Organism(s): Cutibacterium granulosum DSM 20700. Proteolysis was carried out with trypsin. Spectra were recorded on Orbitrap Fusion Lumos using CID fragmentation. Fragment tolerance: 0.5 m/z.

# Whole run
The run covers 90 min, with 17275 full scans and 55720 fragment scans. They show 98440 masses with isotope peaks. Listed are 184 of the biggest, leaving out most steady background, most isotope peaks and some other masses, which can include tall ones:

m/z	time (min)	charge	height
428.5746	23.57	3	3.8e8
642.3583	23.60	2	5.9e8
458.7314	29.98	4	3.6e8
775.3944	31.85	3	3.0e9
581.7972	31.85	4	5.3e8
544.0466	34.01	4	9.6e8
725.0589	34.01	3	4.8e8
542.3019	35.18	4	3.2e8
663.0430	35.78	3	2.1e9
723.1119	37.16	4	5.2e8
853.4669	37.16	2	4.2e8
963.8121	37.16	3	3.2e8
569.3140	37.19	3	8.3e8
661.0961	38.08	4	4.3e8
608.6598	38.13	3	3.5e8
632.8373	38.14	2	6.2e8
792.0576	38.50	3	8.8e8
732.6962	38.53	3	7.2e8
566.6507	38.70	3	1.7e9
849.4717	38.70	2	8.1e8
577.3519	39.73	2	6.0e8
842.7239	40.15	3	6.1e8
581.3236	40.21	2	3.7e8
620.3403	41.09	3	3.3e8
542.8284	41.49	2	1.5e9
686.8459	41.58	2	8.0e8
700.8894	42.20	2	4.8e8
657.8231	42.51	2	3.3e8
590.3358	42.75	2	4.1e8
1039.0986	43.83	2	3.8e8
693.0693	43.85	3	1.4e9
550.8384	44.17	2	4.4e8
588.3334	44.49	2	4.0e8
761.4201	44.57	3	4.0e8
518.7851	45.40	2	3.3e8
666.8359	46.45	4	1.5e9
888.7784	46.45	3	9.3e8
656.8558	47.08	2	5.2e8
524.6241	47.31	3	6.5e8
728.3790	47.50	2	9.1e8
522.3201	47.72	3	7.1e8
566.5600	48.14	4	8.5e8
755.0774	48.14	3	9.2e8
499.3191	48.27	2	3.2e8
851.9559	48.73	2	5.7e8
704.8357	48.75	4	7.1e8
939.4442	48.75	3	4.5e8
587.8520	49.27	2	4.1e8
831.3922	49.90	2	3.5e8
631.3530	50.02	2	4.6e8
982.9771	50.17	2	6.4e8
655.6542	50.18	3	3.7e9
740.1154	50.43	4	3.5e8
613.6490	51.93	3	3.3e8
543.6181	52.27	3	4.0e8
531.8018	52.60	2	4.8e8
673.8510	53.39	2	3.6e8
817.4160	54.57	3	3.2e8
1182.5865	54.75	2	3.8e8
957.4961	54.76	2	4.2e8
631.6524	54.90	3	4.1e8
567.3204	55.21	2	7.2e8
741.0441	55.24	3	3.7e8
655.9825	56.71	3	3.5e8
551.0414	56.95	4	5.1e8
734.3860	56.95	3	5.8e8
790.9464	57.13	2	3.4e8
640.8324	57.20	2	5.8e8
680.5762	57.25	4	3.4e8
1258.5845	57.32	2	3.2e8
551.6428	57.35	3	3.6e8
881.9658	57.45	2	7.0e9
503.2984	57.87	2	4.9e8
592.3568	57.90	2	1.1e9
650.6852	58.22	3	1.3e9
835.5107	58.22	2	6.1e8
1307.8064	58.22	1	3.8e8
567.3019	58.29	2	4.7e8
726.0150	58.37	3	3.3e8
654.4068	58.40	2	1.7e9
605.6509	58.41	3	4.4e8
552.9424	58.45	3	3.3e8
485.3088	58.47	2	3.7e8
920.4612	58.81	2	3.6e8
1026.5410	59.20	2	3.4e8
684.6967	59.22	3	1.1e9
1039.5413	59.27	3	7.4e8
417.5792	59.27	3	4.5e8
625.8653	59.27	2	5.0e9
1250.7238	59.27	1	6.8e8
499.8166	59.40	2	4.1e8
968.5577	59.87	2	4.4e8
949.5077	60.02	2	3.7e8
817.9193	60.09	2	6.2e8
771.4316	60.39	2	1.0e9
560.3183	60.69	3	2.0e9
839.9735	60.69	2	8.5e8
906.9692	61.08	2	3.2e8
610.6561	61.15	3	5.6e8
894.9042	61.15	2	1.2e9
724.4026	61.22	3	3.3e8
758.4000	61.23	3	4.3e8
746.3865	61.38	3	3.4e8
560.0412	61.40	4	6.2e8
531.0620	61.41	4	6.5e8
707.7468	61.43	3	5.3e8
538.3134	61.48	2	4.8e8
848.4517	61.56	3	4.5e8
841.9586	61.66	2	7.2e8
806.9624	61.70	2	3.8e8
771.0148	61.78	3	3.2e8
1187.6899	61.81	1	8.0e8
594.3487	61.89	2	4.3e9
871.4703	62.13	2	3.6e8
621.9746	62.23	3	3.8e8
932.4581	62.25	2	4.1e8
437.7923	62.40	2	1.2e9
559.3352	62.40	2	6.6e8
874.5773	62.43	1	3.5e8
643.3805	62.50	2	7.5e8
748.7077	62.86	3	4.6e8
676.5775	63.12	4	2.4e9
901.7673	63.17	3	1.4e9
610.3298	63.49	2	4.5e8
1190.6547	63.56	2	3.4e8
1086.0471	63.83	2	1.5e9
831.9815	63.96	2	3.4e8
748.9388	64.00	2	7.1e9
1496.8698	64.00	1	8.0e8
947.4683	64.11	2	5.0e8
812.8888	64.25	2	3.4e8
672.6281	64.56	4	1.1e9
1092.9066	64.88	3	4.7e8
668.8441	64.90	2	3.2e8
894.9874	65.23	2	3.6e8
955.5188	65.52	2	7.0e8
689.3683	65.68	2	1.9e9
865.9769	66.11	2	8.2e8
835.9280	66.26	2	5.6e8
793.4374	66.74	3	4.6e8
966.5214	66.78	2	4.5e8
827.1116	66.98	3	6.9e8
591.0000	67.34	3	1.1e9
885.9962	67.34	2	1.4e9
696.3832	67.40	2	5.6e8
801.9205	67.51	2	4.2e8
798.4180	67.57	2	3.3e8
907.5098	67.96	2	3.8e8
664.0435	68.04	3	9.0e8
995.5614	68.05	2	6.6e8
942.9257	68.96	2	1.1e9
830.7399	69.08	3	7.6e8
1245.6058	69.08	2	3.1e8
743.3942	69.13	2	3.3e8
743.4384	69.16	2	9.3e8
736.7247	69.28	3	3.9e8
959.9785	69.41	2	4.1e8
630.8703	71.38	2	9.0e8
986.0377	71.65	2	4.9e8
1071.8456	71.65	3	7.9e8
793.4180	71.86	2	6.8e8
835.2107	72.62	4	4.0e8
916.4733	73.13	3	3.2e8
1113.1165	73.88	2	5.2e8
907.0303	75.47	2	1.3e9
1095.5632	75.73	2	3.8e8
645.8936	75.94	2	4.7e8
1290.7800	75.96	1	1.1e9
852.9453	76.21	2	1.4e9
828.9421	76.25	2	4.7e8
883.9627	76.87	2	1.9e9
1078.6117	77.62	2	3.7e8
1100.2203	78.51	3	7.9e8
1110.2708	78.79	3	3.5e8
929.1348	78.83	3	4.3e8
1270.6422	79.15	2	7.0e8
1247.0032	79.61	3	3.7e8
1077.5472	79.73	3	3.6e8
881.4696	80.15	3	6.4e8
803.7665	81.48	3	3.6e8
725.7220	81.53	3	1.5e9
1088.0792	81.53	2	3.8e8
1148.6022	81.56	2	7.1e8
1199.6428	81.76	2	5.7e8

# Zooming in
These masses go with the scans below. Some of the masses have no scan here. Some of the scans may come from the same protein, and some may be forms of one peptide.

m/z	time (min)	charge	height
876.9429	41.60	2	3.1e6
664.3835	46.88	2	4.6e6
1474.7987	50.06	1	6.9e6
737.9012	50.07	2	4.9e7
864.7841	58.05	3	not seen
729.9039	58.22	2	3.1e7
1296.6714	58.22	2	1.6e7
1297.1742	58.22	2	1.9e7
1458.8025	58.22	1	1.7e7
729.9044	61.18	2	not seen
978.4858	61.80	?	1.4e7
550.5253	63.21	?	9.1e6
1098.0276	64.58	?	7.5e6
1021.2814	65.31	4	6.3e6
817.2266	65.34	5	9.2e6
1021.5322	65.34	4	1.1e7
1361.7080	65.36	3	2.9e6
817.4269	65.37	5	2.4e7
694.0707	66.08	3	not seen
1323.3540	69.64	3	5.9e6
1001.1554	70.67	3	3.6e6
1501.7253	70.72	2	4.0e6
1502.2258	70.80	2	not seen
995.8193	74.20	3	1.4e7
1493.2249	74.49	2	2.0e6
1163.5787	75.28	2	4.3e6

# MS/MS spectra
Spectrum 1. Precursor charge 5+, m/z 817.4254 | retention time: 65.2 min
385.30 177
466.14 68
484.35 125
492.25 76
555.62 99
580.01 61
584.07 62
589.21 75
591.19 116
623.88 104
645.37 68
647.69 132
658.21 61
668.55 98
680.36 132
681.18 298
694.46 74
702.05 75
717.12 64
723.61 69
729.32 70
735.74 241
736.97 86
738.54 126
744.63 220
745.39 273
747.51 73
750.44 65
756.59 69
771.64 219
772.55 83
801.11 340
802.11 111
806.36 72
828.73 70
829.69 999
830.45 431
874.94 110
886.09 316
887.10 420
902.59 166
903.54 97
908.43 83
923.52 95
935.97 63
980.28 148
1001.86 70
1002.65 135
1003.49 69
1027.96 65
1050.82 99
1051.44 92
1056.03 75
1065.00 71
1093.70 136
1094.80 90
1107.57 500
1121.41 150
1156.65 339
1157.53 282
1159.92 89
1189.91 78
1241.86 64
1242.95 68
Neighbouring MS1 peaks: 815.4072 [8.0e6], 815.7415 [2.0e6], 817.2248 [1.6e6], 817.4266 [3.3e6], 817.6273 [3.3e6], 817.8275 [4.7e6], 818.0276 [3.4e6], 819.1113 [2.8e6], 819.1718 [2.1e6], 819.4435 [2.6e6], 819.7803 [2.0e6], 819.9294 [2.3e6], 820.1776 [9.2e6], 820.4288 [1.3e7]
Identified fragments:
y3 +PIR	385.30
y4 +V	484.35
y5 +A	555.62
y6 +L	668.55
y8 +PH	902.59
y12²⁺	680.36
y13²⁺ +Q	744.63
y14²⁺ +L	801.11
y15²⁺ +G	829.69
y16²⁺ +I	886.09
y22²⁺	1242.95
b13²⁺	647.69
b20²⁺	1050.82
b21³⁺ +L	738.54
b22²⁺ +V	1156.65
b22³⁺	771.64
b24²⁺ +IG	1241.86
y8+i	903.54
Proposed peptide: VLHGAGVDTC(cam)AIVPAHC(cam)EDPLVIGLQNDDIPHLAVPIR with an M+1 precursor
Probability correct: 0.75
Alternatives: VLHGAGVDTC(cam)AIVPAHC(cam)EDPLVIGLQN(deam)DDIPHLAVPIR (confidence 0.10); VLHGAGVDTC(cam)AIVPAHC(cam)EDPLVIGLQ(deam)NDDIPHLAVPIR (confidence 0.05)
From: 1-phosphofructokinase (L860_08820, A0A9X5R0Q5)

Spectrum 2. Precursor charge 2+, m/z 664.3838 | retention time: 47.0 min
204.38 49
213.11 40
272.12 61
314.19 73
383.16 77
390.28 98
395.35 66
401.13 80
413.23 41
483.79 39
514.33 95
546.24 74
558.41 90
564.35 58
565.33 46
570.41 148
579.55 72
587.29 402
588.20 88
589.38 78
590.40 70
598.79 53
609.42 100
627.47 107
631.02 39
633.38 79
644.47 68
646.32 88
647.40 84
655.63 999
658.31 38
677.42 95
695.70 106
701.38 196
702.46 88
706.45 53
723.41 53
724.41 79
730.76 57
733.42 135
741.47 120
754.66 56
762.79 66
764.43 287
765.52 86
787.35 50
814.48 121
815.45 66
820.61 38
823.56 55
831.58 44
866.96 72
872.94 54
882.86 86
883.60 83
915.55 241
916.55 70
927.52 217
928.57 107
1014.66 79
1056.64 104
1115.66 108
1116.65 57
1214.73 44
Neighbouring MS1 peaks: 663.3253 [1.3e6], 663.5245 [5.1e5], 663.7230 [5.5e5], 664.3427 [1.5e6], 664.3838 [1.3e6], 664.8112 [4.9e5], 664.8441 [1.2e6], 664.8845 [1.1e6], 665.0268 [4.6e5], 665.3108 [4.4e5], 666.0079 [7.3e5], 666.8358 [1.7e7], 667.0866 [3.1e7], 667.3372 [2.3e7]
Identified fragments:
y5	587.29
y6 +N	701.38
y7 +L	814.48
y8 +T	915.55
y9 +V	1014.66
y10 +T	1115.66
y10²⁺	558.41
y11 +V	1214.73
b2 +IV	213.11
b3 +T	314.19
b4 +V	413.23
b5 +T	514.33
b6 +L	627.47
b7 +N	741.47
y2-H2O	272.12
y5-NH3	570.41
b4-H2O	395.35
b6-H2O	609.42
b7-H2O	723.41
b7-NH3	724.41
b8-H2O	820.61
parent-H2O²⁺	655.63
y5+i	588.20
y6+i	702.46
y7+i	815.45
y8+i	916.55
y10+i	1116.65
Proposed peptide: IVTVTLNPSIDR
Probability correct: 0.99
From: 1-phosphofructokinase (L860_08820, A0A9X5R0Q5)

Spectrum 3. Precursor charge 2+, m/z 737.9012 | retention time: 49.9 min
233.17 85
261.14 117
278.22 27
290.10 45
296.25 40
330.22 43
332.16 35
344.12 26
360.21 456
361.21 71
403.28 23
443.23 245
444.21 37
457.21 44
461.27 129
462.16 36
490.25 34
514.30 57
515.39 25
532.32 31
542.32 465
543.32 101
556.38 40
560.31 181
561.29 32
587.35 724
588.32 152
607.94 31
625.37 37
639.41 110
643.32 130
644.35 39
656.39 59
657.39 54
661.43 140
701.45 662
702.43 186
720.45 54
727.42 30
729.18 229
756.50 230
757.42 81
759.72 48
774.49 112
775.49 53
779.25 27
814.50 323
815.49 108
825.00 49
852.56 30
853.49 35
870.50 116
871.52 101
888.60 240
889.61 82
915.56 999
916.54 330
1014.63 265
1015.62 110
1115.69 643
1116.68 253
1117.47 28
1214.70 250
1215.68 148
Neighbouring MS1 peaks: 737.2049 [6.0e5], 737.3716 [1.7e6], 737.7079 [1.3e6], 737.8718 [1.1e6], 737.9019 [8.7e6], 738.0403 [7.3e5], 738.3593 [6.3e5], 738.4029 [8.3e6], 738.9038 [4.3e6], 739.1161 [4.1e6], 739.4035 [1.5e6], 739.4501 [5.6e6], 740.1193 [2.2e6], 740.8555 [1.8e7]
Against scan 2, this peptide measures about 147.03 Da heavier. Recurring here: that scan's y5, y6, y7, y8, y9, y10 and y11. Shifted by that mass: that scan's b2 to 360.21 (b3 here), b3 to 461.27 (b4 here), b4 to 560.31 (b5 here), b5 to 661.43 (b6 here), b6 to 774.49 (b7 here).
Identified fragments:
y2 +DR	290.10
y3 +I	403.28
y4 +S	490.25
y5 +P	587.35
y6 +N	701.45
y7 +L	814.50
y8 +T	915.56
y9 +V	1014.63
y10 +T	1115.69
y11 +V	1214.70
y11²⁺	607.94
b2 +M(ox)I	261.14
b3 +V	360.21
b4 +T	461.27
b5 +V	560.31
b6 +T	661.43
b7 +L	774.49
b8 +N	888.60
b4-H2O	443.23
b5-H2O	542.32
b6-H2O	643.32
b7-H2O	756.50
b8-H2O	870.50
a2	233.17
a3	332.16
a5	532.32
parent-H2O²⁺	729.18
b3+i	361.21
b4-H2O+i	444.21
b4+i	462.16
b5-H2O+i	543.32
b5+i	561.29
y5+i	588.32
b6-H2O+i	644.35
y6+i	702.43
b7-H2O+i	757.42
b7+i	775.49
y7+i	815.49
b8+i	889.61
y8+i	916.54
y9+i	1015.62
y10+i	1116.68
y11+i	1215.68
Proposed peptide: M(ox)IVTVTLNPSIDR
Probability correct: 0.99
From: 1-phosphofructokinase (L860_08820, A0A9X5R0Q5)

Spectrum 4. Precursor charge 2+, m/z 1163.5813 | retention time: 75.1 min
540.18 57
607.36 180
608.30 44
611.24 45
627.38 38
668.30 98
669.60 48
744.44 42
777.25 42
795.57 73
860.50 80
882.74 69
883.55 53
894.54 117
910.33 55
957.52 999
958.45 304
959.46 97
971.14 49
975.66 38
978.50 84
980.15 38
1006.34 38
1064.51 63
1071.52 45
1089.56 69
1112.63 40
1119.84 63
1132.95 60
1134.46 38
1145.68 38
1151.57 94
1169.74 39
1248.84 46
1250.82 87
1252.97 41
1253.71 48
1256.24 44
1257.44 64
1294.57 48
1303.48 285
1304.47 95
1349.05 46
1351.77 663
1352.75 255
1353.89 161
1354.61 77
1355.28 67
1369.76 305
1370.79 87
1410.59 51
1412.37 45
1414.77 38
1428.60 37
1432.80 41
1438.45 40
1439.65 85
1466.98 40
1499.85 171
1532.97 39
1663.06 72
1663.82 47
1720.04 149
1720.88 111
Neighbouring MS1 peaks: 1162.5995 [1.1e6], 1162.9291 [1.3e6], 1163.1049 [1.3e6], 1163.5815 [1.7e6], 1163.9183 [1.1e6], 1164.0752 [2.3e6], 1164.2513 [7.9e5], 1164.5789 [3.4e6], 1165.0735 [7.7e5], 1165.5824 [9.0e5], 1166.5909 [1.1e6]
Identified fragments:
y5	607.36
y8 +PGV	860.50
y9 +P	957.52
y14	1432.80
b7	795.57
b8 +V	894.54
b10 +MS	1112.63
b11 +G	1169.74
b13 +SL	1369.76
b17	1720.04
y14-H2O	1414.77
b11-H2O	1151.57
b13-H2O	1351.77
a6	668.30
y5+i	608.30
y9+i	958.45
b13-H2O+i	1352.75
b13+i	1370.79
b17+i	1720.88
Proposed peptide: AHEATWVVMSGSLPPGVPAAWY
Probability correct: 0.90
From: 1-phosphofructokinase (L860_08820, A0A9X5R0Q5)

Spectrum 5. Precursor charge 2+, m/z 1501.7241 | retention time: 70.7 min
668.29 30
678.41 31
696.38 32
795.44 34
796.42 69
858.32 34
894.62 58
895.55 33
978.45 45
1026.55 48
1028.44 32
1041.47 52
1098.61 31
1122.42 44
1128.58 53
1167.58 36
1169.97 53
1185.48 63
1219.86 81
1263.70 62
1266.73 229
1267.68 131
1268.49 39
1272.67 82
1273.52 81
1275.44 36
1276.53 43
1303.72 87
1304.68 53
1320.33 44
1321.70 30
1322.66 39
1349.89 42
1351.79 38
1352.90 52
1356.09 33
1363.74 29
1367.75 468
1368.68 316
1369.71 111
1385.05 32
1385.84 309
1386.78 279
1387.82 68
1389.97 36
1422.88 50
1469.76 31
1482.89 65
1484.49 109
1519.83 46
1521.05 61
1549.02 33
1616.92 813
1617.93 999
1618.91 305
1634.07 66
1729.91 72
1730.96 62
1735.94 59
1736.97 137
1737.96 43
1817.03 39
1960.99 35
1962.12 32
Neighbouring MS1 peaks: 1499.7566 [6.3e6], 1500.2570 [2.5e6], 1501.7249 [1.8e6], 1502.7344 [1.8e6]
Identified fragments:
y9	1098.61
y11 +PA	1266.73
y13 +GV	1422.88
y14 +P	1519.83
y15 +P	1616.92
y16 +L	1729.91
y17 +S	1817.03
y19 +SG	1960.99
b6	696.38
b7 +V	795.44
b8 +V	894.62
b9 +M(ox)	1041.47
b10 +S	1128.58
b11 +G	1185.48
b12 +S	1272.67
b13 +L	1385.84
b14 +P	1482.89
b17 +PGV	1735.94
b11-H2O	1167.58
b13-H2O	1367.75
a6	668.29
b8+i	895.55
y11+i	1267.68
b12+i	1273.52
b13-H2O+i	1368.68
b13+i	1386.78
y15+i	1617.93
y16+i	1730.96
y19+i	1962.12
Proposed peptide: AHEATWVVM(ox)SGSLPPGVPAAWYAAMTER with an M+1 precursor
Probability correct: 0.99
From: 1-phosphofructokinase (L860_08820, A0A9X5R0Q5)

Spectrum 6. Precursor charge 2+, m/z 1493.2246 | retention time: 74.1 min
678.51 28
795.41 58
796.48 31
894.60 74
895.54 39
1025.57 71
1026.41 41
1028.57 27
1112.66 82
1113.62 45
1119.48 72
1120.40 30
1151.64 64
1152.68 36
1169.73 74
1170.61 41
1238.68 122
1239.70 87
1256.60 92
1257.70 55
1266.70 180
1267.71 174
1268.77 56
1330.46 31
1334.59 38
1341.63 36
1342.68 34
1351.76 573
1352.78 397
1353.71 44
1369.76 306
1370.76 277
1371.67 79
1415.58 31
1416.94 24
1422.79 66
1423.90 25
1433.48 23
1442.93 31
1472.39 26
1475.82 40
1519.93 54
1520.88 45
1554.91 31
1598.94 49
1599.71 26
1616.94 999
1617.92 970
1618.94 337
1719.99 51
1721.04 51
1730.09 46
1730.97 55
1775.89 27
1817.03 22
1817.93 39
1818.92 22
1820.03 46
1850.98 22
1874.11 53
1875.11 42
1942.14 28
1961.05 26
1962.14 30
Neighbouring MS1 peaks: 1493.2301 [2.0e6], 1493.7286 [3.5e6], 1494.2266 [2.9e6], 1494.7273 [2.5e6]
Relative to scan 4, this peptide measures about 659.29 Da heavier. Shared peaks include that scan's b7, b8, b10, b13 and b17. Shifted by that mass: scan 4's y5 to 1266.70 (y11 here), y8 to 1519.93 (y14 here), y9 to 1616.94 (y15 here).
Identified fragments:
y11	1266.70
y13 +GV	1422.79
y14 +P	1519.93
y15 +P	1616.94
y16 +L	1730.09
y18 +GS	1874.11
y19 +S	1961.05
b7	795.41
b8 +V	894.60
b9 +M	1025.57
b10 +S	1112.66
b12 +GS	1256.60
b13 +L	1369.76
b17	1719.99
y15-H2O	1598.94
b12-H2O	1238.68
b13-H2O	1351.76
b7+i	796.48
b8+i	895.54
b9+i	1026.41
b10+i	1113.62
b12-H2O+i	1239.70
b12+i	1257.70
y11+i	1267.71
b13-H2O+i	1352.78
b13+i	1370.76
y13+i	1423.90
y14+i	1520.88
y15+i	1617.92
b17+i	1721.04
y16+i	1730.97
y18+i	1875.11
y19+i	1962.14
Proposed peptide: AHEATWVVMSGSLPPGVPAAWYAAMTER
Probability correct: 0.99
From: 1-phosphofructokinase (L860_08820, A0A9X5R0Q5)

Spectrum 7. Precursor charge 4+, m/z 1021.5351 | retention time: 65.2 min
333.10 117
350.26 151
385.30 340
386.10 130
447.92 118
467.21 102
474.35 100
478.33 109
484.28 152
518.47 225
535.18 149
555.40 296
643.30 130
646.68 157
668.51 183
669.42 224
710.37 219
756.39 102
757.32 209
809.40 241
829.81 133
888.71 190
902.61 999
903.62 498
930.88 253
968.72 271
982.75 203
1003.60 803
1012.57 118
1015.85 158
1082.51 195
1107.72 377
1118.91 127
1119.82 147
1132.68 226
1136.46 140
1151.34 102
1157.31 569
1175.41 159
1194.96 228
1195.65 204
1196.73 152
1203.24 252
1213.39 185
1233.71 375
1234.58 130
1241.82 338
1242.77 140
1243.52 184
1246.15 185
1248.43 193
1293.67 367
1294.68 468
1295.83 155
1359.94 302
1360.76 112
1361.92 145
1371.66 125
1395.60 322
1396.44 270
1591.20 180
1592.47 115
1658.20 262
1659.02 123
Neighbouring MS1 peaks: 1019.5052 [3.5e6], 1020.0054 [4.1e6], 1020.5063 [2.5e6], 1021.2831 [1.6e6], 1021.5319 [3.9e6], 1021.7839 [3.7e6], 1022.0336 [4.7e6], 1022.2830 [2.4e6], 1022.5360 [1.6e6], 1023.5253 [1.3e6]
Identified fragments:
y3 +PIR	385.30
y4 +V	484.28
y5 +A	555.40
y6 +L	668.51
y8 +PH	902.61
y12	1359.94
y25²⁺	1395.60
y25³⁺	930.88
b3 +VLH	350.26
b5 +GA	478.33
b13	1293.67
b23²⁺	1213.39
b23³⁺	809.40
b24²⁺ +G	1241.82
b30²⁺	1591.20
b35³⁺ or y22-H2O²⁺	1233.71
y8+i	903.62
y12+i	1360.76
Proposed peptide: VLHGAGVDTC(cam)AIVPAHC(cam)EDPLVIGLQNDDIPHLAVPIR with an M+1 precursor
Probability correct: 0.60
Alternatives: VLHGAGVDTC(cam)AIVPAHC(cam)EDPLVIGLQN(deam)DDIPHLAVPIR (confidence 0.25)
From: 1-phosphofructokinase (L860_08820, A0A9X5R0Q5)

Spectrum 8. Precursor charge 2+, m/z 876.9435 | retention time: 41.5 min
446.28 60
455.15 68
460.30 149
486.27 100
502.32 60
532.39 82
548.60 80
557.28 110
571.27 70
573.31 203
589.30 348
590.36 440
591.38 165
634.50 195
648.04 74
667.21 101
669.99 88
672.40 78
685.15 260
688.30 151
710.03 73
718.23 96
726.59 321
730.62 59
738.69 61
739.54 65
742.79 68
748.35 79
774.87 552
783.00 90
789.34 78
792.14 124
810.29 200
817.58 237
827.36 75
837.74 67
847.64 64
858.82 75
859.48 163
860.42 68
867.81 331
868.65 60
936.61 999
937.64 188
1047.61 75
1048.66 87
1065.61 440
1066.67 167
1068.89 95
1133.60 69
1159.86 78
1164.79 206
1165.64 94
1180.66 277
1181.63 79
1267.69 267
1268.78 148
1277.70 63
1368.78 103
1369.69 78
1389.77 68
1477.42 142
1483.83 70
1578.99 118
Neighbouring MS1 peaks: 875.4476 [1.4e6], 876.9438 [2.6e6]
Identified fragments:
y4	460.30
y5 +E	589.30
y6 +H	726.59
y8 +PL	936.61
y9 +E	1065.61
y10 +D	1180.66
y11 +S	1267.69
y11²⁺	634.50
y12 +T	1368.78
y12²⁺	685.15
y13 +D	1483.83
y14²⁺ +V	792.14
b5	486.27
b6 +S	573.31
b7 +D	688.30
b8 +E	817.58
b11 +PLH	1164.79
b14²⁺ +ELA	739.54
b15 +T	1578.99
y5-H2O	571.27
y9-H2O	1047.61
y9-NH3	1048.66
y14-H2O²⁺	783.00
a8	789.34
parent-H2O²⁺	867.81
y8+i	937.64
y9+i	1066.67
b11+i	1165.64
y10+i	1181.63
y11+i	1268.78
y12+i	1369.69
Proposed peptide: VAVDTSDEPLHELATR
Probability correct: 0.99
From: 1-phosphofructokinase (L860_08820, A0A9X5R0Q5)

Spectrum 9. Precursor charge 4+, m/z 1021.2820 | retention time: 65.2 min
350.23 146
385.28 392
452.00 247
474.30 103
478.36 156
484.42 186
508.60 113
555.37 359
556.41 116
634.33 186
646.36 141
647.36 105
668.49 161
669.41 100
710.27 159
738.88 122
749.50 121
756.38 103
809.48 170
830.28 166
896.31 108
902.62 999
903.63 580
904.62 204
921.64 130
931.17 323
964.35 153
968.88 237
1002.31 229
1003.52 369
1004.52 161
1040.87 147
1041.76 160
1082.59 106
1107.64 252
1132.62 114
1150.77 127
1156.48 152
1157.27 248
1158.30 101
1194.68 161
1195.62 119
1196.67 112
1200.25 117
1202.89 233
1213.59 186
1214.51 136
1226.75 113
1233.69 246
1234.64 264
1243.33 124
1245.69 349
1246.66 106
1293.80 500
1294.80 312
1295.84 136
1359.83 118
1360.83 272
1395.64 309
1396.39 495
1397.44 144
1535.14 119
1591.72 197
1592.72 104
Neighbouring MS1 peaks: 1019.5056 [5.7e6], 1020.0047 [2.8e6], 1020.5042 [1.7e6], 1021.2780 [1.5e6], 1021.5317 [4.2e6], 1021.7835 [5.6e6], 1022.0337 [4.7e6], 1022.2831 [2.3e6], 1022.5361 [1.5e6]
Identified fragments:
y3 +PIR	385.28
y4 +V	484.42
y5 +A	555.37
y6 +L	668.49
y8 +PH	902.62
y8²⁺	452.00
y9²⁺ +I	508.60
y11 +DD	1245.69
y12 +N	1359.83
y19²⁺	1040.87
y25²⁺	1395.64
b3 +VLH	350.23
b5 +GA	478.36
b7 +GV	634.33
b8 +D	749.50
b12	1194.68
b13 +V	1293.80
b19²⁺	1002.31
b22²⁺ +PLV	1156.48
b23²⁺ +I	1213.59
y5+i	556.41
y8+i	903.63
b12+i	1195.62
y11+i	1246.66
b13+i	1294.80
Proposed peptide: VLHGAGVDTC(cam)AIVPAHC(cam)EDPLVIGLQNDDIPHLAVPIR
Probability correct: 0.90
From: 1-phosphofructokinase (L860_08820, A0A9X5R0Q5)

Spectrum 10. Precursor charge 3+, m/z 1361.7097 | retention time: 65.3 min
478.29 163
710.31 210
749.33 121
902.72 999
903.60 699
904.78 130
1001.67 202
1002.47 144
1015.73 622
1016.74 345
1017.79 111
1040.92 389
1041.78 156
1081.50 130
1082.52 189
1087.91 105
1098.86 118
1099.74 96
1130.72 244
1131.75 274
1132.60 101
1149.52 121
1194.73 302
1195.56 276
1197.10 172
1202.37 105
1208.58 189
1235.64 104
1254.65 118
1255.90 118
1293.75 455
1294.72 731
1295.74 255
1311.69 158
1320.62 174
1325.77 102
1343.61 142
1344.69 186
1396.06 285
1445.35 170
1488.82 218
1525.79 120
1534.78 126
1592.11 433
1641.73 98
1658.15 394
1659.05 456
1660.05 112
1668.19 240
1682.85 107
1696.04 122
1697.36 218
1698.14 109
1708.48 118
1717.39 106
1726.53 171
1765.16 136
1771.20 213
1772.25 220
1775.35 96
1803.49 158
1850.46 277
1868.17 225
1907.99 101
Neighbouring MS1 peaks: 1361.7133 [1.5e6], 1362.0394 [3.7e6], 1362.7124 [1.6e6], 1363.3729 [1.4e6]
Against scan 9, the neutral mass is about 1.01 Da heavier. The peaks in common include scan 9's b5, b8, b12, b13, y8, y19²⁺ and y25²⁺.
Identified fragments:
y8	902.72
y9 +I	1015.73
y10 +D	1130.72
y13 +QN(deam)D	1488.82
y15 +GL	1659.05
y19²⁺	1040.92
y20²⁺ +D	1098.86
y23²⁺ +HC(cam)E	1311.69
y25²⁺ +PA	1396.06
y26²⁺ +V	1445.35
y30²⁺	1668.19
y32²⁺ +VD	1775.35
y33²⁺ +G	1803.49
b5	478.29
b8 +GVD	749.33
b11 +TC(cam)A	1081.50
b12 +I	1194.73
b13 +V	1293.75
b29²⁺	1534.78
b32²⁺ +IPH	1708.48
b33²⁺ +L	1765.16
b29-H2O²⁺	1525.79
y8+i	903.60
y9+i	1016.74
b12+i	1195.56
y15+i	1660.05
Proposed peptide: VLHGAGVDTC(cam)AIVPAHC(cam)EDPLVIGLQN(deam)DDIPHLAVPIR
Probability correct: 0.60
Alternatives: VLHGAGVDTC(cam)AIVPAHC(cam)EDPLVIGLQ(deam)NDDIPHLAVPIR (confidence 0.25)
From: 1-phosphofructokinase (L860_08820, A0A9X5R0Q5)

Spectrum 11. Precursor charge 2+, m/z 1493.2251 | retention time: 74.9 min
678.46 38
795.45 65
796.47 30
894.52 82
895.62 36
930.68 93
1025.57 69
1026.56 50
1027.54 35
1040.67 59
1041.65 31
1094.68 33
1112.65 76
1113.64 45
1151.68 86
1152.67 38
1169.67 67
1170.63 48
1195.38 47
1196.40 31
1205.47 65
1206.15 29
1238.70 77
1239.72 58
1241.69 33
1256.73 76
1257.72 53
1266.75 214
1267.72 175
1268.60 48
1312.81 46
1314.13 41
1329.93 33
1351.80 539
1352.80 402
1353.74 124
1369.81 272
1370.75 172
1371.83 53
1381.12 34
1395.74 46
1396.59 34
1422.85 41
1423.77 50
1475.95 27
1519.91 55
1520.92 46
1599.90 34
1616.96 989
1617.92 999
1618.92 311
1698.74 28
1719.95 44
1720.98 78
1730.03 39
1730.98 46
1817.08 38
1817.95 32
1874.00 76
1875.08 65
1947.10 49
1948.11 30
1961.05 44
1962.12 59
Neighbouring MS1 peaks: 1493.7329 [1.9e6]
Same precursor as scan 6. Shared peaks include scan 6's b17, y11, y13, y14, y15, y16, y18 and y19.
Identified fragments:
y8	1027.54
y11 +PAA	1266.75
y13 +GV	1422.85
y14 +P	1519.91
y15 +P	1616.96
y16 +L	1730.03
y18 +GS	1874.00
y19 +S	1961.05
b7	795.45
b8 +V	894.52
b9 +M	1025.57
b10 +S	1112.65
b12 +GS	1256.73
b13 +L	1369.81
b17	1719.95
y15-NH3	1599.90
b10-H2O	1094.68
b13-H2O	1351.80
b11-H2O or y10-H2O	1151.68
b7+i	796.47
b8+i	895.62
b9+i	1026.56
b10+i	1113.64
b12+i	1257.72
y11+i	1267.72
b13-H2O+i	1352.80
b13+i	1370.75
y14+i	1520.92
y15+i	1617.92
y16+i	1730.98
y18+i	1875.08
y19+i	1962.12
Proposed peptide: AHEATWVVMSGSLPPGVPAAWYAAMTER
Probability correct: 0.99
From: 1-phosphofructokinase (L860_08820, A0A9X5R0Q5)

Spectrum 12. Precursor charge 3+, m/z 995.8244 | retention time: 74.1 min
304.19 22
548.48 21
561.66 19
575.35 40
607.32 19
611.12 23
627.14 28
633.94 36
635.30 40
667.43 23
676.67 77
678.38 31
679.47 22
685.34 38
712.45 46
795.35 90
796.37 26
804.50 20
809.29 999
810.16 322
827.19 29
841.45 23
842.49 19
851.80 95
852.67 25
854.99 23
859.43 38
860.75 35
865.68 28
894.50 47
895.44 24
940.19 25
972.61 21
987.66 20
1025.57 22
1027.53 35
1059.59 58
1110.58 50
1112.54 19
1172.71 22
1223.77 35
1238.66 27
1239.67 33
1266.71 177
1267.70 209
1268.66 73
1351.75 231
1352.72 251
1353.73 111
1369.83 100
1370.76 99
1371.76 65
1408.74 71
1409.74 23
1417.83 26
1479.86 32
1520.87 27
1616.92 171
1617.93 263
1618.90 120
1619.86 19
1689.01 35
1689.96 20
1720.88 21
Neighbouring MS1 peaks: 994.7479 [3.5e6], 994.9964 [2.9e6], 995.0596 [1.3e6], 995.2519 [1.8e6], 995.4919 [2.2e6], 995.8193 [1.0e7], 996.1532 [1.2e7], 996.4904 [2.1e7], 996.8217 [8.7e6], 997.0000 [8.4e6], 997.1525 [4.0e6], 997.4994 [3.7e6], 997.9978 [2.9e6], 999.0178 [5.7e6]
The same neutral mass as scan 11, in a different charge state. Recurring here: scan 11's b7, b8, b9, b10, b13, y8, y11 and y15.
Identified fragments:
y5	607.32
y7 +YA	841.45
y8 +W	1027.53
y11 +PAA	1266.71
y11²⁺	633.94
y15	1616.92
y15²⁺	809.29
y16²⁺ +L	865.68
b7	795.35
b8 +V	894.50
b9 +M	1025.57
b10 +S	1112.54
b13 +GSL	1369.83
b13²⁺	685.34
b17²⁺	860.75
b13-H2O	1351.75
b13-NH3	1352.72
b17-H2O²⁺	851.80
b7+i	796.37
b8+i	895.44
b13-NH3+i	1353.73
b13+i	1370.76
Proposed peptide: AHEATWVVMSGSLPPGVPAAWYAAMTER
Probability correct: 0.90
From: 1-phosphofructokinase (L860_08820, A0A9X5R0Q5)

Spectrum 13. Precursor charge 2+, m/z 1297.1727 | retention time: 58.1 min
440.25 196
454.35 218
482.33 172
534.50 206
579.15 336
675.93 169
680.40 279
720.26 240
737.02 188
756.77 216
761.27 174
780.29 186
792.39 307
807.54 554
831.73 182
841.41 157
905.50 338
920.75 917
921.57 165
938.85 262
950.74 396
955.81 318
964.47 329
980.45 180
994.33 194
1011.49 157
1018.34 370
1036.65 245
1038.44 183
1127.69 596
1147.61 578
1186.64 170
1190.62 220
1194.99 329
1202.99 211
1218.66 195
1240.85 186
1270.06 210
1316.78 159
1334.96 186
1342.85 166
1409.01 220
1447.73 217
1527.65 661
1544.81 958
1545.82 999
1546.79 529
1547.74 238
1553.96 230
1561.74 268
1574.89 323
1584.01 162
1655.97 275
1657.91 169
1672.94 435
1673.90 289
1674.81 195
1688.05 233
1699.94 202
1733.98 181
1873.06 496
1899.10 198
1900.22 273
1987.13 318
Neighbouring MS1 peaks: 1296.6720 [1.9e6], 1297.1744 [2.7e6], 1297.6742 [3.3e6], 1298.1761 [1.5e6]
Identified fragments:
y7	720.26
y9 +GQ	905.50
y11 +EL	1147.61
y14 +NSV	1447.73
y15 +P	1544.81
y16 +K	1672.94
y18 +LI	1899.10
b5	482.33
b8 +PDL	807.54
b9 +I	920.75
b15	1574.89
b16 +L	1688.05
b18 +GQ	1873.06
y16-NH3	1655.97
a5	454.35
b9+i	921.57
y15+i	1545.82
y16+i	1673.90
y18+i	1900.22
Proposed peptide: LPEAAPDLIKPNSVELGQLC(cam)GADGK with an M+1 precursor
Probability correct: 0.99
From: 1-phosphofructokinase (L860_08820, A0A9X5R0Q5)

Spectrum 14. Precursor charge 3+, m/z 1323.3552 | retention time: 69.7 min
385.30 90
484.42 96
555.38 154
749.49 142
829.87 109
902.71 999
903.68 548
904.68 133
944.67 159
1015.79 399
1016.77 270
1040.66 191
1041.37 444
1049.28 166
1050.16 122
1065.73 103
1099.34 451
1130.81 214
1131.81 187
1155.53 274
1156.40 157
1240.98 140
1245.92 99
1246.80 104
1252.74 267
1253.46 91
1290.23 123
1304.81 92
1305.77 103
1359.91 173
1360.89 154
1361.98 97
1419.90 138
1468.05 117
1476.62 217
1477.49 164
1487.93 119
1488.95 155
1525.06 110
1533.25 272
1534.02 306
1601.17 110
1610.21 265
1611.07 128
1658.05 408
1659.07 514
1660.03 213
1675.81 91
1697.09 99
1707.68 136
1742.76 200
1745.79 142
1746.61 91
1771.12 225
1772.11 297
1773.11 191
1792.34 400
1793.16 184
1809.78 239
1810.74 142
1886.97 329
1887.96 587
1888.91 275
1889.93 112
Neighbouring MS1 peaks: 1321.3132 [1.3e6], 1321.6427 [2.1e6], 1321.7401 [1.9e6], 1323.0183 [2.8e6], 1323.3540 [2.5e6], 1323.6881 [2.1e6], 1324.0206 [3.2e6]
Relative to scan 9, the neutral mass is about 114.06 Da lighter. The peaks in common include scan 9's b8, y3, y4, y5, y8, y11 and y12. Shifted by that mass, divided by the ion's charge: that scan's b22²⁺ to 1099.34.
Identified fragments:
y3 +PIR	385.30
y4 +V	484.42
y5 +A	555.38
y8 +PHL	902.71
y9 +I	1015.79
y10 +D	1130.81
y11 +D	1245.92
y12 +N	1359.91
y13 +Q	1487.93
y15 +GL	1658.05
y15²⁺	829.87
y16 +I	1771.12
b8	749.49
b22²⁺	1099.34
b28²⁺	1419.90
b30²⁺ +DI	1534.02
b33²⁺ +PHL	1707.68
b35²⁺ +AV	1792.34
y31-H2O²⁺	1659.07
b30-H2O²⁺	1525.06
y19²⁺ or y29³⁺	1040.66
y8+i	903.68
y9+i	1016.77
y10+i	1131.81
y12+i	1360.89
y16+i	1772.11
Proposed peptide: VLHGAGVDTCAIVPAHCEDPLVIGLQNDDIPHLAVPIR
Probability correct: 0.90
From: 1-phosphofructokinase (L860_08820, A0A9X5R0Q5)

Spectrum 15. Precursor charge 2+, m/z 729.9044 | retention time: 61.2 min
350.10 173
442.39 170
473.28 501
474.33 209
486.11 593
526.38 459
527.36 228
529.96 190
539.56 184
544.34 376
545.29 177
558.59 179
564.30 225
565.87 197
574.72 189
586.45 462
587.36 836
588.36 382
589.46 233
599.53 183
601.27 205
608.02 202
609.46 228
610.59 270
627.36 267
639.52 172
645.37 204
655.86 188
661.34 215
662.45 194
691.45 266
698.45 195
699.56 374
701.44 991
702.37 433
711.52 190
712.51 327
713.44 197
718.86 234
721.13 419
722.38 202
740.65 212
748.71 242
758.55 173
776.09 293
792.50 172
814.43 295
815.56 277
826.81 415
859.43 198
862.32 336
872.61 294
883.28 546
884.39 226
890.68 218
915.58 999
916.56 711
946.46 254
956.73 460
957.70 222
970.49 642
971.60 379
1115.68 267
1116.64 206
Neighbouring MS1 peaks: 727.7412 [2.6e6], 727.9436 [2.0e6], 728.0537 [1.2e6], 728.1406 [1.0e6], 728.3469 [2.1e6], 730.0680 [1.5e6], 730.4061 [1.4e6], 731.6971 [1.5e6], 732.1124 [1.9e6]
Against scan 3, the neutral mass is about 15.99 Da lighter. Shared peaks include that scan's y5, y6, y7, y8, y10 and y11²⁺. Moved by the same mass: scan 3's b5 to 544.34, b6 to 645.37, b7 to 758.55, b8 to 872.61.
Identified fragments:
y5	587.36
y6 +N	701.44
y7 +L	814.43
y8 +T	915.58
y10 +TV	1115.68
y10²⁺	558.59
y11²⁺ +V	608.02
b5	544.34
b6 +T	645.37
b7 +L	758.55
b8 +N	872.61
b5-H2O	526.38
b6-H2O	627.36
parent-H2O²⁺	721.13
b5+i	545.29
y5+i	588.36
y6+i	702.37
y8+i	916.56
y10+i	1116.64
Proposed peptide: MIVTVTLNPSIDR
Probability correct: 0.99
From: 1-phosphofructokinase (L860_08820, A0A9X5R0Q5)

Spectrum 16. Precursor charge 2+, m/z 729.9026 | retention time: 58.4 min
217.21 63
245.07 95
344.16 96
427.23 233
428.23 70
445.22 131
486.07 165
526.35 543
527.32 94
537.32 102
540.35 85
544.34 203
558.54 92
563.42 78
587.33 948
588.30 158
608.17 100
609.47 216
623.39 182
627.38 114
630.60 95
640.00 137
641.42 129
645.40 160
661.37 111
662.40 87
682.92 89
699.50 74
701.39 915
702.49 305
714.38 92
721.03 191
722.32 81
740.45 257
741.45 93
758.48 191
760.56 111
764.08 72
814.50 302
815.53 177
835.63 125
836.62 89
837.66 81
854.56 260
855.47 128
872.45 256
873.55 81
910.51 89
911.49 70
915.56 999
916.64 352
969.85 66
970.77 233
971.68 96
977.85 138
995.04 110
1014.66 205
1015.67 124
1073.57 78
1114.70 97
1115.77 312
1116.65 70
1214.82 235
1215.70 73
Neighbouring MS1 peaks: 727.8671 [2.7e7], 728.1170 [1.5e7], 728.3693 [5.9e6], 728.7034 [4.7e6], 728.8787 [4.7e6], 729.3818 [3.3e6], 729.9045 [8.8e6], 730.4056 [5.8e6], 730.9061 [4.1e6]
The same precursor as scan 15, but 3 min earlier. Recurring here: that scan's b8, y5, y6, y7, y8, y10, y10²⁺ and y11²⁺.
Identified fragments:
y5	587.33
y6 +N	701.39
y7 +L	814.50
y8 +T	915.56
y9 +V	1014.66
y10 +T	1115.77
y10²⁺	558.54
y11 +V	1214.82
y11²⁺	608.17
b2 +MI	245.07
b3 +V	344.16
b4 +T	445.22
b5 +V	544.34
b6 +T	645.40
b7 +L	758.48
b8 +N	872.45
b4-H2O	427.23
b5-H2O	526.35
b6-H2O	627.38
b7-H2O	740.45
b8-H2O	854.56
a2	217.21
parent-H2O²⁺	721.03
b5-H2O+i	527.32
y5+i	588.30
y6+i	702.49
b7-H2O+i	741.45
y7+i	815.53
b8+i	873.55
y8+i	916.64
y9+i	1015.67
y10+i	1116.65
y11+i	1215.70
Proposed peptide: MIVTVTLNPSIDR
Probability correct: 0.99
From: 1-phosphofructokinase (L860_08820, A0A9X5R0Q5)

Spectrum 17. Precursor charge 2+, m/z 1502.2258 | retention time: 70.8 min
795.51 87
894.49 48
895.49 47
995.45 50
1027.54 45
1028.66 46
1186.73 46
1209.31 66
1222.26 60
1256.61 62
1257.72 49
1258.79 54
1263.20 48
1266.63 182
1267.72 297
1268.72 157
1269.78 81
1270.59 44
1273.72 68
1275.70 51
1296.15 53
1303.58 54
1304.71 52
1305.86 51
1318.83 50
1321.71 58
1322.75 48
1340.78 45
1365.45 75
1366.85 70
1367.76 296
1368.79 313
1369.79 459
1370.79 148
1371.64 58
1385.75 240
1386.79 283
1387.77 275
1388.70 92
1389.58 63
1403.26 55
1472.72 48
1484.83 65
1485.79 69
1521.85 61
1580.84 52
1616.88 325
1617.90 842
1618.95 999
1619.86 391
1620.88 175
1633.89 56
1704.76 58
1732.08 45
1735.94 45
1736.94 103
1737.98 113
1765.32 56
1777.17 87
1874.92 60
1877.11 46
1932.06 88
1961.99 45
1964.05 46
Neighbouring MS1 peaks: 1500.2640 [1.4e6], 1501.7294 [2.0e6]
Identified fragments:
y8	1027.54
y11 +PAA	1266.63
y15	1616.88
b7	795.51
b8 +V	894.49
b13	1385.75
b17	1735.94
b13-H2O	1367.76
Proposed peptide: AHEATWVVM(ox)SGSLPPGVPAAWYAAMTER with an M+2 precursor
Probability correct: 0.60
From: 1-phosphofructokinase (L860_08820, A0A9X5R0Q5), if the peptide is right

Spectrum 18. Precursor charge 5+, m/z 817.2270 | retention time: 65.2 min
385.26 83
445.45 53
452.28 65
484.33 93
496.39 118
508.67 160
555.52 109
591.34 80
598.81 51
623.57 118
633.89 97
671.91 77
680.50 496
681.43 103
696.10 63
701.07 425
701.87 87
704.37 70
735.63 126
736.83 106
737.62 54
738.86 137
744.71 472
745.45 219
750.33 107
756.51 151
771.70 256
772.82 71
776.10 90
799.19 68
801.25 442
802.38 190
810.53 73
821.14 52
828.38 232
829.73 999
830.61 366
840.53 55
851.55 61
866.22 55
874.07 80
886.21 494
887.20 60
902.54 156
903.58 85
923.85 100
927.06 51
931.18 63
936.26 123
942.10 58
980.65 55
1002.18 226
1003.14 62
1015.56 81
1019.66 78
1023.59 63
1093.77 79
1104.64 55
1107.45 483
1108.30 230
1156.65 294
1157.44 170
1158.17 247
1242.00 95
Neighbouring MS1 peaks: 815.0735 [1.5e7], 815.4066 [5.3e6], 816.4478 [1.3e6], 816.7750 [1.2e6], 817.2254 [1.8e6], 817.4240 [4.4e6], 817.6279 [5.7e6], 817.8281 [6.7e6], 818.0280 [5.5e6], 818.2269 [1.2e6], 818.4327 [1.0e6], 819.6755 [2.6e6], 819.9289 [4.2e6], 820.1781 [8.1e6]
The same neutral mass as scan 9, at another charge and at about the same time. Shared peaks include scan 9's b19²⁺, b22²⁺, y3, y4, y5, y8 and y9²⁺.
Identified fragments:
y3 +PIR	385.26
y4 +V	484.33
y5 +A	555.52
y8 +PHL	902.54
y9 +I	1015.56
y9²⁺	508.67
y11²⁺ +DD	623.57
y12²⁺ +N	680.50
y13²⁺ +Q	744.71
y14²⁺ +L	801.25
y15²⁺ +G	829.73
y16²⁺ +I	886.21
b14²⁺	696.10
b19²⁺	1002.18
b20³⁺ +P	701.07
b21²⁺ +L	1107.45
b22²⁺ +V	1156.65
b22³⁺	771.70
b24²⁺ +IG	1242.00
b24³⁺	828.38
y8+i	903.58
Proposed peptide: VLHGAGVDTC(cam)AIVPAHC(cam)EDPLVIGLQNDDIPHLAVPIR
Probability correct: 0.90
From: 1-phosphofructokinase (L860_08820, A0A9X5R0Q5)

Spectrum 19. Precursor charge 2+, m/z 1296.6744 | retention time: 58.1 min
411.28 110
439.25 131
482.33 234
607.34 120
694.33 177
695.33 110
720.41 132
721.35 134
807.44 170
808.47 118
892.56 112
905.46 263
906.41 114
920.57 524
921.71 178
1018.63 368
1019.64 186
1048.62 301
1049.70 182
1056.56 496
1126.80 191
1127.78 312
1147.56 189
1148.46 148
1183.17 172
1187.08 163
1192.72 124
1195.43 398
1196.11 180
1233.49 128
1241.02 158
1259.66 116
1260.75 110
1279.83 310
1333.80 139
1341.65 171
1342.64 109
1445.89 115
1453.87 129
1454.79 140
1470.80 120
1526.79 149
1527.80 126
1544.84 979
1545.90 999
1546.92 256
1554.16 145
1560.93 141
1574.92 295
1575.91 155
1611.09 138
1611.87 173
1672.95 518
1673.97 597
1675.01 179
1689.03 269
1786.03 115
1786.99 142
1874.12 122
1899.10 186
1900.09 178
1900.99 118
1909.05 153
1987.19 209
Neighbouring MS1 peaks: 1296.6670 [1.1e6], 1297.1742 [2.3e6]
Identified fragments:
y6	607.34
y7 +L	720.41
y9 +GQ	905.46
y10 +L	1018.63
y11 +E	1147.56
y13 +SV	1333.80
y15 +PN	1544.84
y16 +K	1672.95
y17 +I	1786.03
y18 +L	1899.10
b4	411.28
b5 +A	482.33
b7 +PD	694.33
b8 +L	807.44
b9 +I	920.57
b10 +K	1048.62
b12 +PN	1259.66
b14 +SV	1445.89
b15 +E	1574.92
b23²⁺	1195.43
y15-H2O	1526.79
a9	892.56
y9+i	906.41
b9+i	921.71
y10+i	1019.64
b10+i	1049.70
y11+i	1148.46
b12+i	1260.75
y15+i	1545.90
b15+i	1575.91
y16+i	1673.97
y17+i	1786.99
y18+i	1900.09
Proposed peptide: LPEAAPDLIKPNSVELGQLC(cam)GADGK
Probability correct: 0.99
From: 1-phosphofructokinase (L860_08820, A0A9X5R0Q5)

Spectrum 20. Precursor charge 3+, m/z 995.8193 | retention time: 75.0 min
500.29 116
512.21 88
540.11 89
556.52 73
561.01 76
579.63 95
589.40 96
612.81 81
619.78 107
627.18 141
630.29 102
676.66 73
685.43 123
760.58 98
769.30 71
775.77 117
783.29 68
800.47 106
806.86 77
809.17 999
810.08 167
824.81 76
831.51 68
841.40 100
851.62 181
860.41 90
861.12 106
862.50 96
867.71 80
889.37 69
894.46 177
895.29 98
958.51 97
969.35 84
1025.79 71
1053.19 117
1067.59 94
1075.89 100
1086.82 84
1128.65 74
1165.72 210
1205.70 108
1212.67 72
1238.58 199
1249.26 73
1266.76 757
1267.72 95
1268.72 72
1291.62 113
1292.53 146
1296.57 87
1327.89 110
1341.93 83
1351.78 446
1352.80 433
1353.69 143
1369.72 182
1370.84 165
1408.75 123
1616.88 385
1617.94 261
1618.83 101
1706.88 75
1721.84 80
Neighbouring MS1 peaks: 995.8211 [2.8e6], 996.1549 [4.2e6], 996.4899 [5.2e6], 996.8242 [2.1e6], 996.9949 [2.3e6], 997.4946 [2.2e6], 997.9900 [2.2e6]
Same neutral mass as scan 11, in a different charge state and at about the same time. Shared peaks include scan 11's b8, b9, b13, y11 and y15.
Identified fragments:
y7	841.40
y11	1266.76
y14²⁺ +PGV	760.58
y15 +P	1616.88
y15²⁺	809.17
b8	894.46
b9 +M	1025.79
b13	1369.72
b13²⁺	685.43
b17²⁺	860.41
b25²⁺	1291.62
b26²⁺ +T	1341.93
y5-H2O	589.40
b13-H2O	1351.78
b17-H2O²⁺	851.62
b12-H2O or y23²⁺	1238.58
b8+i	895.29
y11+i	1267.72
b13-H2O+i	1352.80
b13+i	1370.84
y15+i	1617.94
Proposed peptide: AHEATWVVMSGSLPPGVPAAWYAAMTER
Probability correct: 0.90
From: 1-phosphofructokinase (L860_08820, A0A9X5R0Q5)

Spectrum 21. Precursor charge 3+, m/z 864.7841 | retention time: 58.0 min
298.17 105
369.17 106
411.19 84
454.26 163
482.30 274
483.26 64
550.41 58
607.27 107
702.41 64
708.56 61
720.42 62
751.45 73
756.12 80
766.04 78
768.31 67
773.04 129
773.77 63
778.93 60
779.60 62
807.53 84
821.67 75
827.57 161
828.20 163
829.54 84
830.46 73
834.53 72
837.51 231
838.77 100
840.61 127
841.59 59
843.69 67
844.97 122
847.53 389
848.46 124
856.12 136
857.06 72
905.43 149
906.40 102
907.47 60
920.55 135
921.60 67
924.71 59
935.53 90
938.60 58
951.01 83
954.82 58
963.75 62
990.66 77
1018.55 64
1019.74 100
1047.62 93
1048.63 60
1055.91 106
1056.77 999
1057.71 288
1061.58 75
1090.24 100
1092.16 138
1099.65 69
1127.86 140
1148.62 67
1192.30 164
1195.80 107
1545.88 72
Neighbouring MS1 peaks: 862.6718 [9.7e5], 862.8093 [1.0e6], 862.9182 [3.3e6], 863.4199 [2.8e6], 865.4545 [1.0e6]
The same neutral mass as scan 19, at another charge and at about the same time. Recurring here: scan 19's b4, b5, b8, b9, y6, y7, y9 and y10.
Identified fragments:
y6	607.27
y7 +L	720.42
y8 +Q	848.46
y9 +G	905.43
y10 +L	1018.55
y15²⁺	773.04
y20²⁺	1055.91
b4	411.19
b5 +A	482.30
b8 +PDL	807.53
b9 +I	920.55
y7-H2O	702.41
y16-H2O²⁺	828.20
b15-H2O²⁺	778.93
a5	454.26
b5+i	483.26
y9+i	906.40
b9+i	921.60
Proposed peptide: LPEAAPDLIKPNSVELGQLC(cam)GADGK
Probability correct: 0.90
From: 1-phosphofructokinase (L860_08820, A0A9X5R0Q5)

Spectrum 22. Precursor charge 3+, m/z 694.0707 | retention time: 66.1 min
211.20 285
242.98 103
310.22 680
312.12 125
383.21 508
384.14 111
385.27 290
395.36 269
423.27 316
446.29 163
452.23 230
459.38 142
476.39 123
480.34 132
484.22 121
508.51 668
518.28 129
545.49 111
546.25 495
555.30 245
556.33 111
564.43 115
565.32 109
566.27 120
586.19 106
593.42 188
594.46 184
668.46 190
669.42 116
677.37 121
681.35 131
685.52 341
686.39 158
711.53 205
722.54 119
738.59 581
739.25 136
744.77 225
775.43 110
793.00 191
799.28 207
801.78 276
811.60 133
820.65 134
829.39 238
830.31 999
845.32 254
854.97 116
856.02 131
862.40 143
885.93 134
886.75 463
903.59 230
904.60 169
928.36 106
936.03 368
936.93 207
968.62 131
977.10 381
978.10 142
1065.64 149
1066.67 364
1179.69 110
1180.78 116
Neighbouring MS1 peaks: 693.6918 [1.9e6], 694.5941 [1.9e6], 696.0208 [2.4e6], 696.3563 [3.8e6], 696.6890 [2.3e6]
Against scan 14, the neutral mass is about 1887.85 Da lighter. The peaks in common include scan 14's y3, y4, y5 and y15²⁺.
Identified fragments:
y3 +PIR	385.27
y4 +V	484.22
y5 +A	555.30
y6 +L	668.46
y9²⁺ +IPH	508.51
y15²⁺	829.39
y16²⁺ +I	885.93
b2 +PL	211.20
b3 +V	310.22
b4 +I	423.27
b5 +G	480.34
b6 +L	593.42
b10	1065.64
b15²⁺	799.28
y5+i	556.33
Proposed peptide: PLVIGLQNDDIPHLAVPIR
Probability correct: 0.99
From: 1-phosphofructokinase (L860_08820, A0A9X5R0Q5)

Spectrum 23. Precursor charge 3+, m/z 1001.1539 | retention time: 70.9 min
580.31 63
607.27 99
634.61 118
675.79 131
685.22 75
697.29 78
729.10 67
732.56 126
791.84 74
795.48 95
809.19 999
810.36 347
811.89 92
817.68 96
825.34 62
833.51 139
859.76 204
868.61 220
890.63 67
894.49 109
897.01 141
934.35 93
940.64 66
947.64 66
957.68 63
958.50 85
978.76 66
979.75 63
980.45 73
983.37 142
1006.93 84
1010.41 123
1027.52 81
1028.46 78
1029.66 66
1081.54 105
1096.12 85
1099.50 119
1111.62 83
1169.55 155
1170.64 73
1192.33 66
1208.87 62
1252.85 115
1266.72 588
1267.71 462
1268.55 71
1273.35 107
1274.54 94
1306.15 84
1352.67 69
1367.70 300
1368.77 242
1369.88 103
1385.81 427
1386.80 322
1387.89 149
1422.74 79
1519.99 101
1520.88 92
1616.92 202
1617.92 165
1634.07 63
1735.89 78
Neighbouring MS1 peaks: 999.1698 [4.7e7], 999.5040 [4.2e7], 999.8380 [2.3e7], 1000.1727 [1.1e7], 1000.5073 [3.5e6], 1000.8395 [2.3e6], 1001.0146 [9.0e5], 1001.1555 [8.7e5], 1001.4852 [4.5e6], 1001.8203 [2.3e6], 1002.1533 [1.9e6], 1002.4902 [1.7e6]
Against scan 12, this peptide measures about 15.99 Da heavier. Shared peaks include scan 12's b7, b8, y5, y8, y11, y15 and y15²⁺. Shifted by that mass, divided by the ion's charge: that scan's b13 to 1385.81, b17²⁺ to 868.61.
Identified fragments:
y5	607.27
y8 +WYA	1027.52
y10 +AA	1169.55
y11 +P	1266.72
y13 +GV	1422.74
y14 +P	1519.99
y15 +P	1616.92
y15²⁺	809.19
b7	795.48
b8 +V	894.49
b13	1385.81
b17	1735.89
b17²⁺	868.61
b13-H2O	1367.70
b17-H2O²⁺	859.76
y10+i	1170.64
y11+i	1267.71
b13-H2O+i	1368.77
b13+i	1386.80
y14+i	1520.88
y15+i	1617.92
Proposed peptide: AHEATWVVM(ox)SGSLPPGVPAAWYAAMTER
Probability correct: 0.90
From: 1-phosphofructokinase (L860_08820, A0A9X5R0Q5)

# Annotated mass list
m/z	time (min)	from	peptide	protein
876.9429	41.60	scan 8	VAVDTSDEPLHELATR	1-phosphofructokinase (A0A9X5R0Q5)
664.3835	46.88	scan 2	IVTVTLNPSIDR	1-phosphofructokinase (A0A9X5R0Q5)
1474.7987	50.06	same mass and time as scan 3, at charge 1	M(ox)IVTVTLNPSIDR	1-phosphofructokinase (A0A9X5R0Q5)
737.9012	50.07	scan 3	M(ox)IVTVTLNPSIDR	1-phosphofructokinase (A0A9X5R0Q5)
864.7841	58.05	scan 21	LPEAAPDLIKPNSVELGQLC(cam)GADGK	1-phosphofructokinase (A0A9X5R0Q5)
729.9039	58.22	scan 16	MIVTVTLNPSIDR	1-phosphofructokinase (A0A9X5R0Q5)
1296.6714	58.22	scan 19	LPEAAPDLIKPNSVELGQLC(cam)GADGK	1-phosphofructokinase (A0A9X5R0Q5)
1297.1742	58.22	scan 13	LPEAAPDLIKPNSVELGQLC(cam)GADGK with an M+1 precursor	1-phosphofructokinase (A0A9X5R0Q5)
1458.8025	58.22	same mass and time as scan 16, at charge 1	MIVTVTLNPSIDR	1-phosphofructokinase (A0A9X5R0Q5)
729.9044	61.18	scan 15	MIVTVTLNPSIDR	1-phosphofructokinase (A0A9X5R0Q5)
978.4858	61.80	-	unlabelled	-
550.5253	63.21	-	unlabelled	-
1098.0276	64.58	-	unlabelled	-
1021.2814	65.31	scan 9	VLHGAGVDTC(cam)AIVPAHC(cam)EDPLVIGLQNDDIPHLAVPIR	1-phosphofructokinase (A0A9X5R0Q5)
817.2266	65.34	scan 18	VLHGAGVDTC(cam)AIVPAHC(cam)EDPLVIGLQNDDIPHLAVPIR	1-phosphofructokinase (A0A9X5R0Q5)
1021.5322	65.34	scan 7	VLHGAGVDTC(cam)AIVPAHC(cam)EDPLVIGLQNDDIPHLAVPIR with an M+1 precursor (uncertain)	1-phosphofructokinase (A0A9X5R0Q5)
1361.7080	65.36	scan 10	VLHGAGVDTC(cam)AIVPAHC(cam)EDPLVIGLQN(deam)DDIPHLAVPIR (site uncertain)	1-phosphofructokinase (A0A9X5R0Q5)
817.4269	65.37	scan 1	VLHGAGVDTC(cam)AIVPAHC(cam)EDPLVIGLQNDDIPHLAVPIR with an M+1 precursor (uncertain)	1-phosphofructokinase (A0A9X5R0Q5)
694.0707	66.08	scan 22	PLVIGLQNDDIPHLAVPIR	1-phosphofructokinase (A0A9X5R0Q5)
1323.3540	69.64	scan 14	VLHGAGVDTCAIVPAHCEDPLVIGLQNDDIPHLAVPIR	1-phosphofructokinase (A0A9X5R0Q5)
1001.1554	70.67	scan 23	AHEATWVVM(ox)SGSLPPGVPAAWYAAMTER	1-phosphofructokinase (A0A9X5R0Q5)
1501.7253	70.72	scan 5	AHEATWVVM(ox)SGSLPPGVPAAWYAAMTER with an M+1 precursor	1-phosphofructokinase (A0A9X5R0Q5)
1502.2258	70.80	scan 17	AHEATWVVM(ox)SGSLPPGVPAAWYAAMTER with an M+2 precursor (uncertain)	1-phosphofructokinase (A0A9X5R0Q5), if the peptide is right
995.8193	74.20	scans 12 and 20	AHEATWVVMSGSLPPGVPAAWYAAMTER	1-phosphofructokinase (A0A9X5R0Q5)
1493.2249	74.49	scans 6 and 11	AHEATWVVMSGSLPPGVPAAWYAAMTER	1-phosphofructokinase (A0A9X5R0Q5)
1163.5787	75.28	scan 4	AHEATWVVMSGSLPPGVPAAWY	1-phosphofructokinase (A0A9X5R0Q5)

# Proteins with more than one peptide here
- Scans 1, 2, 3, 4, 5, 6, 7, 8, 9, 10, 11, 12, 13, 14, 15, 16, 18, 19, 20, 21, 22 and 23: 8 peptides of 1-phosphofructokinase (L860_08820, A0A9X5R0Q5). These scans cover residues 1-13, 46-83, 125-152 and 160-200 of its 316 residues. Scan 17 may belong here too.